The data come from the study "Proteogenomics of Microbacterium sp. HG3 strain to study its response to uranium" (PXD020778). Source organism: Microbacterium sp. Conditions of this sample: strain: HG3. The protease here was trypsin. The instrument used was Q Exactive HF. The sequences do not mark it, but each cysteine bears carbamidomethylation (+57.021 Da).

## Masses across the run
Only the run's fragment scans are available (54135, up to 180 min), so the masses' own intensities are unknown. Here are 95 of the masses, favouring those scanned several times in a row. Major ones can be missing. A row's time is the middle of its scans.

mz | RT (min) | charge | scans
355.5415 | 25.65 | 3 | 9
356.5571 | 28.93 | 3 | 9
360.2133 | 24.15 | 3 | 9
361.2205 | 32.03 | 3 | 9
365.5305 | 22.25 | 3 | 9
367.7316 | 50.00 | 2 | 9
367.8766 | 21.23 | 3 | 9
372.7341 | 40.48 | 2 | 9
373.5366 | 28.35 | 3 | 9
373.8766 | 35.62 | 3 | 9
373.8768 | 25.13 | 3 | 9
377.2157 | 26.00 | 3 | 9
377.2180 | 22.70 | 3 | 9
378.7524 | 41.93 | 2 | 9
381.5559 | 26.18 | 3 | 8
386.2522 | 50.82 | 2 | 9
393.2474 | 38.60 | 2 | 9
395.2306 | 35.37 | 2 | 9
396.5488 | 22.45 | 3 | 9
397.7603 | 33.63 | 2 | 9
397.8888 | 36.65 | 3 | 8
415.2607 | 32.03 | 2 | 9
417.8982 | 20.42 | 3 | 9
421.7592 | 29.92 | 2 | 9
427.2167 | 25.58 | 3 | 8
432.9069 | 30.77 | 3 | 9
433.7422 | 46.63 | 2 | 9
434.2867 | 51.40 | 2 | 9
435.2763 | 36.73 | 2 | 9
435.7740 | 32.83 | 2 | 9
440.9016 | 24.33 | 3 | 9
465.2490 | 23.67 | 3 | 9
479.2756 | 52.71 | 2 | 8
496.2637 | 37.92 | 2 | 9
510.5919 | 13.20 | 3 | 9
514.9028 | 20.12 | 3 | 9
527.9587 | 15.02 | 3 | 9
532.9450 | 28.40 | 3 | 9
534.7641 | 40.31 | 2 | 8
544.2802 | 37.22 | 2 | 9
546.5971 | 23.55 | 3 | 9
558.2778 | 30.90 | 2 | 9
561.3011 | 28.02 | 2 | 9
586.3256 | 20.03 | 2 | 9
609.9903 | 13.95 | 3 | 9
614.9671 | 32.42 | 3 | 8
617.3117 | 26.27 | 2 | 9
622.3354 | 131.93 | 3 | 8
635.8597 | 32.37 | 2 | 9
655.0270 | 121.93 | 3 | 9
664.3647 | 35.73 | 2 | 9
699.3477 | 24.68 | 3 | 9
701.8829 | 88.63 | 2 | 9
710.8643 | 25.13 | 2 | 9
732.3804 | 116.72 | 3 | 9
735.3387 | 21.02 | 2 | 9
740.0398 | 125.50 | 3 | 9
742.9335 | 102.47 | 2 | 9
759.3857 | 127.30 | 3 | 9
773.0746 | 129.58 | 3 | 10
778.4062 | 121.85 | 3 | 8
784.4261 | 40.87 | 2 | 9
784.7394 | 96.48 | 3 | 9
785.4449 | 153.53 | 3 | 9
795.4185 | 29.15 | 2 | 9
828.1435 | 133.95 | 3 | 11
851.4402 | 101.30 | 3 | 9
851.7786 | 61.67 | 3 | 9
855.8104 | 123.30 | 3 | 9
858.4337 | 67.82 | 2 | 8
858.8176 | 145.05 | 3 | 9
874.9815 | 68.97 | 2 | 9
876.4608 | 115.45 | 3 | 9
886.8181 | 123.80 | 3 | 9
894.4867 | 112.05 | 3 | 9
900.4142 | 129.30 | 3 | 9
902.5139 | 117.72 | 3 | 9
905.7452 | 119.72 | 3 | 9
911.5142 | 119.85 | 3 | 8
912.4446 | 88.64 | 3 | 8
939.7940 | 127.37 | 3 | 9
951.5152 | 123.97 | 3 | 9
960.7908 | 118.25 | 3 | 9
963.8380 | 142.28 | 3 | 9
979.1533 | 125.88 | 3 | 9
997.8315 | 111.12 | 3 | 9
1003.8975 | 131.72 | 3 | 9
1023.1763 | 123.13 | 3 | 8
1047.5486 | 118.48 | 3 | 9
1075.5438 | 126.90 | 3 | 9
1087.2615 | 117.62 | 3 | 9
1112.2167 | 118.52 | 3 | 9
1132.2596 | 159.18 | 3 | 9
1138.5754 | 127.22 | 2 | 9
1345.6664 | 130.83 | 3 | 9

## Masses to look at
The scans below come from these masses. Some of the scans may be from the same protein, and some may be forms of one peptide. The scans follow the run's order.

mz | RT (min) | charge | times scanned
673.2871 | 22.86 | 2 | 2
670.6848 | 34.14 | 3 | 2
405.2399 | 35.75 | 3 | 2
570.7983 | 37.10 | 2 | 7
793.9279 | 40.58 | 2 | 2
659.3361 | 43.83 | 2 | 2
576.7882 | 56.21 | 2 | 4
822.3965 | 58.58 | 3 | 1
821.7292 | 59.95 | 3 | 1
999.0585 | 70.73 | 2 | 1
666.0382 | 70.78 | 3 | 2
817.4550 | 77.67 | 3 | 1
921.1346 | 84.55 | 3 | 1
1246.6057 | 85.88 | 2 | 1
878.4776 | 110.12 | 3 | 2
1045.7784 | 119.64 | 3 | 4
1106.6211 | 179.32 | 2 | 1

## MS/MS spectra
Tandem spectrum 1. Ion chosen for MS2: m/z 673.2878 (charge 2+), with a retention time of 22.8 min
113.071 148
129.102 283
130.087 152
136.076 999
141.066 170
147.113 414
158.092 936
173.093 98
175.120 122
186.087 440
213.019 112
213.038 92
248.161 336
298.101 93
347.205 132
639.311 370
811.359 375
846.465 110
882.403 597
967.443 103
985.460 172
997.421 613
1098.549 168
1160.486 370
Annotated peaks:
136.076	Imm-Y
158.092	a2
997.421	y9
882.403	y8
186.087	b2
811.359	y7
639.311	y5
1160.486	y10
347.205	y3
175.120	y1
173.093	int(TA)
Best candidate: NAYDAGDYETAR
Certainty: 0.99
Alternatives: none found
Protein: Uncharacterized protein (NMQ05_03870, A0ACD4B8X1, Microbacterium maritypicum)

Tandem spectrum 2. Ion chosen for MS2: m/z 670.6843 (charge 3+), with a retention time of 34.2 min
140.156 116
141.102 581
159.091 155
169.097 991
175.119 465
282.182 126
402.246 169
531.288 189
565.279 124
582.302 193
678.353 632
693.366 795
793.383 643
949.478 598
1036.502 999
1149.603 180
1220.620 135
Annotated peaks:
1036.502	y9
169.097	int(PA)
693.366	b6
793.383	y6
678.353	y5
949.478	y8
141.102	int(PA-CO)
175.119	y1
531.288	y4
1149.603	y10
402.246	y3
1220.620	y11
282.182	int(PAL)
565.279	b5
Best candidate: YRGTSKPALSGVDFEVQR
Certainty: 0.99
Alternatives: none found
Protein: Cell division ATP-binding protein FtsE (ftsE, A0A4Y4B7T2, Microbacterium maritypicum)

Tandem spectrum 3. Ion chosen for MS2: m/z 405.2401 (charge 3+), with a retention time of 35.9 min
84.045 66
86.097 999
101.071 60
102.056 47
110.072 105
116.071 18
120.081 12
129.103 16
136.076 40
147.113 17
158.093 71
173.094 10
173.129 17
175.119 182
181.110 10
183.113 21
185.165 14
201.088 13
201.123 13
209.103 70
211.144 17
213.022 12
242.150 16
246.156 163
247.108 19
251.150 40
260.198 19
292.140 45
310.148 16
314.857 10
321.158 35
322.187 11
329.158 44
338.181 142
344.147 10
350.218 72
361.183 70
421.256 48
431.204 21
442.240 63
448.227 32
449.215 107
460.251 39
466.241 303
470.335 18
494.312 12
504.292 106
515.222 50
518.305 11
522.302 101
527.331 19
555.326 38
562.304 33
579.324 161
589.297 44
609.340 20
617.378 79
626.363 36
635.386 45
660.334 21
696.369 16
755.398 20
Annotated peaks:
86.097	Imm-L/I
466.241	y3
175.119	y1
579.324	y4
338.181	y2
449.215	y3-NH3
504.292	b5-H2O
110.072	Imm-H
522.302	b5
617.378	b6-H2O
350.218	b3
158.093	y1-NH3
209.103	int(HA)
84.045	Imm-Q-NH3
101.071	Imm-Q
421.256	b4
292.140	int(HAT-H2O)
635.386	b6
136.076	Imm-Y
251.150	int(LH)
321.158	y2-NH3
448.227	y3-H2O
310.148	int(HAT)
242.150	int(LQ)
185.165	a2
322.187	int(LHA)
181.110	int(HA-CO)
Best candidate: VLHATILQYR
Certainty: 0.99
Alternatives: none found
Protein: Uncharacterized protein (NMQ05_03870, A0ACD4B8X1, Microbacterium maritypicum)
Further peaks fit a co-eluting peptide: GRDILAEVDAR (3+), giving y2 246.156, b3 329.158, y3 361.183, b4 442.240, y4 460.251, b5 555.326, y5 589.297, b6 626.363, y6 660.334

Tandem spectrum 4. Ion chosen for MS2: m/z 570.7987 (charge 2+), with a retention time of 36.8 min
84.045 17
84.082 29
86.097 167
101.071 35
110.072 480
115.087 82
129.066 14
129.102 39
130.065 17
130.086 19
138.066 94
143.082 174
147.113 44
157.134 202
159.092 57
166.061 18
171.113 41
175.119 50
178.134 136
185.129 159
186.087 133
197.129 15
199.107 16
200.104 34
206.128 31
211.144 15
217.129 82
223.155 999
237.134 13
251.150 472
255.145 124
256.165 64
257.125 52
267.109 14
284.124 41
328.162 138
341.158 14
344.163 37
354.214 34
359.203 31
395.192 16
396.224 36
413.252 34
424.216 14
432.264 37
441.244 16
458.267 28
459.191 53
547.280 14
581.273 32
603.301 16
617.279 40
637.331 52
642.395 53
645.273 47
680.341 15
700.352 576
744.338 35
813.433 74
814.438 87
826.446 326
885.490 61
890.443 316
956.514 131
Annotated peaks:
700.352	y6
143.082	b2
86.097	Imm-L/I
328.162	b4
115.087	a2
813.433	y7
159.092	Imm-W
257.125	int(AGQ)
175.119	y1
396.224	int(GQIP)
101.071	Imm-Q
200.104	b3
413.252	a5
84.045	Imm-Q-NH3
603.301	y5
441.244	b5
424.216	b5-NH3
341.158	int(PGW)
Best candidate: AAGQIPGWQGR
Certainty: 0.99
Alternatives: none found

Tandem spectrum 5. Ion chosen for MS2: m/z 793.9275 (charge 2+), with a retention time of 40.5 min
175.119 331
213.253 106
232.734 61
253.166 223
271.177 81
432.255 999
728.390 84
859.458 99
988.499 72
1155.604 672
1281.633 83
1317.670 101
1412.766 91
Annotated peaks:
432.255	y4
1155.604	b11
175.119	y1
253.166	b2-NH3
1317.670	y13
859.458	y9
1412.766	b14
728.390	b6
1281.633	b13-H2O
271.177	y2-NH3
988.499	y10
Best candidate: LRSEIEAGIADGSIR
Certainty: 0.90
Alternatives: none found
Protein: Low specificity L-threonine aldolase (F6W70_02630, A0AAD3ZZA6, Microbacterium maritypicum)

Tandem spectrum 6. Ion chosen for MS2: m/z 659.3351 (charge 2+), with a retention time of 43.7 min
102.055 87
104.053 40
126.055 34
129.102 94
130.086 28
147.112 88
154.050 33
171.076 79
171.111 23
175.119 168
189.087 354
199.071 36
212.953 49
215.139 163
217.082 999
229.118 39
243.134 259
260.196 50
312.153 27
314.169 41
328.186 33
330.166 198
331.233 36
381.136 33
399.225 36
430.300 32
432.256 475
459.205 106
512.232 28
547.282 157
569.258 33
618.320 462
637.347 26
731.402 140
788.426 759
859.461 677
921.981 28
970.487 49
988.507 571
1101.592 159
Relative to scan 5, this peptide measures about 269.18 Da lighter. The peaks in common include scan 5's y1, y4, y9 and y10. Moved by the same mass: scan 5's b6 to 459.205 (b4 here).
Annotated peaks:
217.082	b2
788.426	y8
859.461	y9
988.507	y10
432.256	y4
618.320	y6
189.087	a2
243.134	int(EI)
330.166	b3
175.119	y1
215.139	int(EI-CO)
1101.592	y11
547.282	y5
731.402	y7
459.205	b4
102.055	Imm-E
970.487	y10-H2O
314.169	int(IEA)
199.071	b2-H2O
569.258	b6-H2O
512.232	b5-H2O
312.153	b3-H2O
171.111	int(GI)
Best candidate: SEIEAGIADGSIR
Certainty: 0.99
Alternatives: none found
Protein: Low specificity L-threonine aldolase (F6W70_02630, A0AAD3ZZA6, Microbacterium maritypicum)

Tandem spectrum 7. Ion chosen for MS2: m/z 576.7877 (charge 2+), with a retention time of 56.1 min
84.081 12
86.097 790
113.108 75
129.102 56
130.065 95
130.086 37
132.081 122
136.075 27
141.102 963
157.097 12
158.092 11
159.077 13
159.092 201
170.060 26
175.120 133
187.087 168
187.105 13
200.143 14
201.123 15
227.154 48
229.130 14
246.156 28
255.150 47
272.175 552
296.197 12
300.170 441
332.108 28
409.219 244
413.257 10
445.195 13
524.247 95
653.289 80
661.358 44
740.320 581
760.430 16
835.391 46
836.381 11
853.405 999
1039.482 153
Annotated peaks:
853.405	y7
86.097	Imm-L/I
740.320	y6
272.175	a2
300.170	b2
409.219	y3
159.092	Imm-W
1039.482	y8
175.120	y1
524.247	y4
653.289	y5
835.391	y7-H2O
246.156	y2
332.108	int(SED)
136.075	Imm-Y
201.123	int(LS)
229.130	y2-NH3
445.195	int(LSED)
836.381	y7-NH3
158.092	y1-NH3
413.257	b3
Best candidate: IWLSEDYAR
Certainty: 0.99
Alternatives: none found

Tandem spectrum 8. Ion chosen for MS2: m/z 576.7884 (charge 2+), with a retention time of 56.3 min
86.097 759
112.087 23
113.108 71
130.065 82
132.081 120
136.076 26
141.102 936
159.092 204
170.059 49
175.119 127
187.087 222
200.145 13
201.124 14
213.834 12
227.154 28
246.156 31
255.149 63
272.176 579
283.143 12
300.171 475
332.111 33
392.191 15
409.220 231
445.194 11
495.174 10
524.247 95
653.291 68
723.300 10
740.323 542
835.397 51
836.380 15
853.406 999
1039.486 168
Same precursor as scan 7 and at about the same time. Shared peaks include that scan's y1, y2, y3, y4, y5, y6, y7 and y8.
Annotated peaks:
853.406	y7
86.097	Imm-L/I
272.176	a2
740.323	y6
300.171	b2
409.220	y3
159.092	Imm-W
1039.486	y8
175.119	y1
524.247	y4
653.291	y5
835.397	y7-H2O
332.111	int(SED)
246.156	y2
136.076	Imm-Y
112.087	Imm-R-NH3
392.191	y3-NH3
836.380	y7-NH3
201.124	int(LS)
445.194	int(LSED)
495.174	int(SEDY)
723.300	y6-NH3
Best candidate: IWLSEDYAR
Certainty: 0.99
Alternatives: none found

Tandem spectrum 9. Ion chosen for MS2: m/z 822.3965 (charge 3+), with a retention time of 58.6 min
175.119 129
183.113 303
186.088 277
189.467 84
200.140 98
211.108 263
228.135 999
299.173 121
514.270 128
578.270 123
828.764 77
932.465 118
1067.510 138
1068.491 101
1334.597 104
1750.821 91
Annotated peaks:
228.135	b2
186.088	int(NA)
211.108	b2-NH3
1067.510	y9
175.119	y1
514.270	b6
578.270	y4
299.173	b3
932.465	y8-CH4SO
200.140	a2
Best candidate: INAGGTTVVM(ox)ATHEAGFVDQM(ox)QR
Certainty: 0.90
Alternatives: none found
Protein: a variant or close relative of Cell division ATP-binding protein FtsE (ftsE, A0A4Y4B7T2, Microbacterium maritypicum)

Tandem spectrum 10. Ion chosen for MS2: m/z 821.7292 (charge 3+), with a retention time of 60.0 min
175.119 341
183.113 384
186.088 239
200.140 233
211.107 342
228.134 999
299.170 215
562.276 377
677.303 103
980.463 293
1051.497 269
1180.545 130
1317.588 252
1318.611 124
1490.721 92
Annotated peaks:
228.134	b2
562.276	y4
211.107	b2-NH3
175.119	y1
980.463	y8
1051.497	y9
1317.588	y11
186.088	int(NA)
200.140	a2
299.170	b3
1180.545	y10
677.303	y5
Best candidate: INAGGTTVLM(ox)ATHEAGFVDQMQR
Certainty: 0.90
Alternatives: none found
Protein: Cell division ATP-binding protein FtsE (ftsE, A0A4Y4B7T2, Microbacterium maritypicum)

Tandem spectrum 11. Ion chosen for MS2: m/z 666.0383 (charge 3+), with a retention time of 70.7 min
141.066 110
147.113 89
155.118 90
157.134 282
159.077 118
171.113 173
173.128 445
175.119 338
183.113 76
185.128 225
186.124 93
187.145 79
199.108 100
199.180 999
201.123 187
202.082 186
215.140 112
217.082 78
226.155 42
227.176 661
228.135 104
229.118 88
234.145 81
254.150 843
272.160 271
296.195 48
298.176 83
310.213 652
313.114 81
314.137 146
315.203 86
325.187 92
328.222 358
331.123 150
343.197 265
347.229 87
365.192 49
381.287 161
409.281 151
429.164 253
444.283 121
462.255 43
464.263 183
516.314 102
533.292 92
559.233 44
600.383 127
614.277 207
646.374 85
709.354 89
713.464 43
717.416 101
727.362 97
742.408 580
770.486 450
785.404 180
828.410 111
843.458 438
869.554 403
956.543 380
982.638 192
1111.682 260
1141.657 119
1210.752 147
Annotated peaks:
199.180	a2
227.176	b2
310.213	b3-H2O
742.408	y6
843.458	y7
956.543	y8
328.222	b3
175.119	y1
429.164	int(PTDD)
614.277	int(PTDDGK)
785.404	y14(2+)
409.281	b4-H2O
314.137	int(PTD)
1141.657	y10
516.314	y4
298.176	int(TVP)
Best candidate: LLTVPTDDGKLTPELIDR
Certainty: 0.99
Alternatives: none found
Protein: Low specificity L-threonine aldolase (F6W70_02630, A0AAD3ZZA6, Microbacterium maritypicum)
Further peaks fit a co-eluting peptide: GTLAINSEVEIVGLRPTVK (3+), giving y1 147.113, b2 159.077, b3 272.160, b4 343.197, y3 347.229, y4 444.283, y5 600.383, y6 713.464, y7 770.486, y8 869.554, y9 982.638, y10 1111.682, y11 1210.752

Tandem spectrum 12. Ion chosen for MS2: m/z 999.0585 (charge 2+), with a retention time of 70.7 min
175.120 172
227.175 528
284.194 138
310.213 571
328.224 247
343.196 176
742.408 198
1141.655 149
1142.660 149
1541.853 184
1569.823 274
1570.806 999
Annotated peaks:
310.213	b3-H2O
227.175	b2
1569.823	y14
328.224	b3
742.408	y6
175.120	y1
1142.660	y10 M+1
1141.655	y10
Best candidate: LLTVPTDDGKLTPELIDR at M+1
Certainty: 0.90
Alternatives: none found
Protein: Low specificity L-threonine aldolase (F6W70_02630, A0AAD3ZZA6, Microbacterium maritypicum)

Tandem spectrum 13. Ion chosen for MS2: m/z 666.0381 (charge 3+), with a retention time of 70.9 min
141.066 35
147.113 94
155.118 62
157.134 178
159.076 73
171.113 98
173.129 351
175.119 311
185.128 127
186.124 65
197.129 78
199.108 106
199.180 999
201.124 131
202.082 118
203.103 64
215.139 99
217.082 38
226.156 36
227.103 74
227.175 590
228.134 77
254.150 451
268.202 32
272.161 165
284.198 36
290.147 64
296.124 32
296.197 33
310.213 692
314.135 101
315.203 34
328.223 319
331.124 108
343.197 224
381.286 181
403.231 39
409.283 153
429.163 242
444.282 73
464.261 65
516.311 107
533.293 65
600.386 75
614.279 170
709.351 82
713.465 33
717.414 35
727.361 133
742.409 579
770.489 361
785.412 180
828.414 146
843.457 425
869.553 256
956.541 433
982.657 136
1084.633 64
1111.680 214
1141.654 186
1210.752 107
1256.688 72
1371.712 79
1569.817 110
The same precursor as scan 11 and at about the same time. Shared peaks include that scan's b3, y1, y4, y6, y7, y8, y10 and y14(2+).
Annotated peaks:
199.180	a2
310.213	b3-H2O
227.175	b2
742.409	y6
956.541	y8
843.457	y7
173.129	int(TV-CO)
328.223	b3
175.119	y1
429.163	int(PTDD)
1141.654	y10
785.412	y14(2+)
614.279	int(PTDDGK)
409.283	b4-H2O
201.124	int(TV)
1569.817	y14
516.311	y4
199.108	int(PT)
314.135	int(PTD)
215.139	int(LT)
171.113	int(PT-CO)
1371.712	y12
197.129	int(VP)
227.103	int(PE)
1256.688	y11
186.124	int(GK)
290.147	y2
1084.633	y9
403.231	y3
217.082	int(TD)
296.124	int(PTD-H2O)
Best candidate: LLTVPTDDGKLTPELIDR
Certainty: 0.99
Alternatives: none found
Protein: Low specificity L-threonine aldolase (F6W70_02630, A0AAD3ZZA6, Microbacterium maritypicum)
Further peaks fit a co-eluting peptide: GTLAINSEVEIVGLRPTVK (3+), giving y1 147.113, b2 159.076, b3 272.161, b4 343.197, y4 444.282, y5 600.386, y6 713.465, y7 770.489, y8 869.553, y10 1111.680, y11 1210.752

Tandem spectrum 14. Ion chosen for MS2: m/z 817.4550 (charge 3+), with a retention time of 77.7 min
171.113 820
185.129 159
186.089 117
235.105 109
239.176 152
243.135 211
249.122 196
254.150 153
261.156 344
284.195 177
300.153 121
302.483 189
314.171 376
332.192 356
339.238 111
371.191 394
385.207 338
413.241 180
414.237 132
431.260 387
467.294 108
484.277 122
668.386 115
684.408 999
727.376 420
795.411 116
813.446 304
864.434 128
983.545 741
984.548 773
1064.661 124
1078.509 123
Annotated peaks: no assignments
Best candidate: not identified
Seems to contain ions of: VAIEAPLKQIAM(ox)NAGLEPGVVANK (3+), giving b2 171.113, y2 261.156, b3 284.195, y3 332.192, b4 413.241, y4 431.260, b5 484.277, y7 684.408, y8 813.446, y10 983.545

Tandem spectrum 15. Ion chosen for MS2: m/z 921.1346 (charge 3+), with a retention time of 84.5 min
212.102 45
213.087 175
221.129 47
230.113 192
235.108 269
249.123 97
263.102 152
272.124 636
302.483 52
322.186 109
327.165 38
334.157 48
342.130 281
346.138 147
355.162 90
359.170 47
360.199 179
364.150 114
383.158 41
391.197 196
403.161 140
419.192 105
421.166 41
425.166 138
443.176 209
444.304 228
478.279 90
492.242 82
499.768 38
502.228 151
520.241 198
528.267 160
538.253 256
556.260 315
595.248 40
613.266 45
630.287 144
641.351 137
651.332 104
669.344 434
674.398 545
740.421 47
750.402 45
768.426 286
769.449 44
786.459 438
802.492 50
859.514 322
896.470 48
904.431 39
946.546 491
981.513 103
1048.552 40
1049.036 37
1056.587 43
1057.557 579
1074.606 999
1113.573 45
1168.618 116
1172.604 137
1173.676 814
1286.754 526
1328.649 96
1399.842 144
Annotated peaks:
272.124	b3
1057.557	y20(2+)
786.459	y7
444.304	y3
520.241	b5
391.197	a4
502.228	b5-H2O
346.138	int(DFT-H2O)
630.287	b6-H2O
364.150	int(DFT)
419.192	b4
981.513	y9-NH3
492.242	a5
1048.552	y20-H2O(2+)
327.165	int(TQP)
499.768	y9(2+)
1049.036	y20-NH3(2+)
Best candidate: GVDFTQPTQSNGVFATLPDGVADRLR
Certainty: 0.90
Alternatives: none found
Protein: a variant or close relative of Low specificity L-threonine aldolase (F6W70_02630, A0AAD3ZZA6, Microbacterium maritypicum)

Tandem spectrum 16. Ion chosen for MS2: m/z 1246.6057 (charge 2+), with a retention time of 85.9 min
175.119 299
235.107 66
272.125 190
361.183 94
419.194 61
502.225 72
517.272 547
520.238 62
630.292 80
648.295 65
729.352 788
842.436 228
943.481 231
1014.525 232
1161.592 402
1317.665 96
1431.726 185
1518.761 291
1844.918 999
Relative to scan 15, the neutral mass is about 269.19 Da lighter. The peaks in common include scan 15's b3, b4 and b5. Moved by the same mass: scan 15's y3 to 175.119 (y1 here), y7 to 517.272 (y5 here).
Annotated peaks:
1844.918	y18
729.352	y7
517.272	y5
1161.592	y11
175.119	y1
1518.761	y15
1014.525	y10
943.481	y9
842.436	y8
272.125	b3
1431.726	y14
1317.665	y13
361.183	y3
630.292	b6-H2O
502.225	b5-H2O
648.295	b6
520.238	b5
419.194	b4
Best candidate: GVDFTQPTQSNGVFATLPDGVADR
Certainty: 0.99
Alternatives: none found
Protein: a variant or close relative of Low specificity L-threonine aldolase (F6W70_02630, A0AAD3ZZA6, Microbacterium maritypicum)

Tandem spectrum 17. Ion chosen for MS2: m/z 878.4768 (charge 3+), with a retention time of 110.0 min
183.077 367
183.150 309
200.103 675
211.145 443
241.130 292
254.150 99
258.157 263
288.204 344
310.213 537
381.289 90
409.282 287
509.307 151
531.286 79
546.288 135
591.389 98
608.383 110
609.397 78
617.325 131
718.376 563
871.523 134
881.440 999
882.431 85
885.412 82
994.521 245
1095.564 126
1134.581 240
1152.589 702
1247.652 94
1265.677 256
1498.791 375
Annotated peaks:
881.440	y7
1152.589	y10
200.103	b2
718.376	y6
310.213	int(PLV)
211.145	int(PL)
183.077	b2-NH3
288.204	y2
183.150	int(PL-CO)
409.282	int(PLVV)
1265.677	y11
994.521	y8
1134.581	y10-H2O
509.307	b5
546.288	y4
617.325	y5
1095.564	y9
608.383	b6
1247.652	y11-H2O
609.397	int(PLVVSI)
Best candidate: AQPLVVSITQTTELGTLYTAEEIR
Certainty: 0.99
Alternatives: none found
Protein: Low specificity L-threonine aldolase (F6W70_02630, A0AAD3ZZA6, Microbacterium maritypicum)

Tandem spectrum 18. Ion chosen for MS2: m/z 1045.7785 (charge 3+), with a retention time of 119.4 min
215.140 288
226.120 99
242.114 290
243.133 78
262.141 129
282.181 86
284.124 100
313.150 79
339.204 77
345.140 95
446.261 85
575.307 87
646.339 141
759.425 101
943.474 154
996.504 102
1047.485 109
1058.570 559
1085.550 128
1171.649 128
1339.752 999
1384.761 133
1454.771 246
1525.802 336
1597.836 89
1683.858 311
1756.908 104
Annotated peaks: no assignments
Best candidate: unassigned

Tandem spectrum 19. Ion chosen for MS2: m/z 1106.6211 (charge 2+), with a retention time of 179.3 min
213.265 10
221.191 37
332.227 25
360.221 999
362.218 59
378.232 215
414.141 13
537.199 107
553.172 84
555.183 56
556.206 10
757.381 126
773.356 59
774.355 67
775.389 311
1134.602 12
Annotated peaks: no assignments
Best candidate: no confident match

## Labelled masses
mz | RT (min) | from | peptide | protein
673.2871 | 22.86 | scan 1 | NAYDAGDYETAR | Uncharacterized protein (A0ACD4B8X1)
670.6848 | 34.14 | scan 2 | YRGTSKPALSGVDFEVQR | ftsE
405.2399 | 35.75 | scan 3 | VLHATILQYR | Uncharacterized protein (A0ACD4B8X1)
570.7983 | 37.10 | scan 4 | AAGQIPGWQGR | -
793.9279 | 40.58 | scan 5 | LRSEIEAGIADGSIR | Low specificity L-threonine aldolase (A0AAD3ZZA6)
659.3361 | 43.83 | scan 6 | SEIEAGIADGSIR | Low specificity L-threonine aldolase (A0AAD3ZZA6)
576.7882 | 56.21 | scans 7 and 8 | IWLSEDYAR | -
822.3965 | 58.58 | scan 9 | INAGGTTVVM(ox)ATHEAGFVDQM(ox)QR | a variant or close relative of ftsE
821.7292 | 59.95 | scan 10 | INAGGTTVLM(ox)ATHEAGFVDQMQR | ftsE
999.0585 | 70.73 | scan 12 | LLTVPTDDGKLTPELIDR at M+1 | Low specificity L-threonine aldolase (A0AAD3ZZA6)
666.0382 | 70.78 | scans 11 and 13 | LLTVPTDDGKLTPELIDR | Low specificity L-threonine aldolase (A0AAD3ZZA6)
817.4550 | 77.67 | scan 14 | unknown | -
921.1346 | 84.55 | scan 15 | GVDFTQPTQSNGVFATLPDGVADRLR | a variant or close relative of Low specificity L-threonine aldolase (A0AAD3ZZA6)
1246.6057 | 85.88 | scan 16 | GVDFTQPTQSNGVFATLPDGVADR | a variant or close relative of Low specificity L-threonine aldolase (A0AAD3ZZA6)
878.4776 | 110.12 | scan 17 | AQPLVVSITQTTELGTLYTAEEIR | Low specificity L-threonine aldolase (A0AAD3ZZA6)
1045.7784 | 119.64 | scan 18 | unknown | -
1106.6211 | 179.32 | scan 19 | unknown | -

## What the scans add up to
- Scans 1 and 3: 2 peptides of Uncharacterized protein (NMQ05_03870, A0ACD4B8X1, Microbacterium maritypicum). These scans cover residues 78-87 and 123-134 of its 175 residues.
- Scans 2, 9 and 10: 3 peptides of Cell division ATP-binding protein FtsE (ftsE, A0A4Y4B7T2, Microbacterium maritypicum) or of its close relatives.
- Scans 5, 6, 11, 12, 13, 15, 16 and 17: 6 peptides of Low specificity L-threonine aldolase (F6W70_02630, A0AAD3ZZA6, Microbacterium maritypicum) or of its close relatives.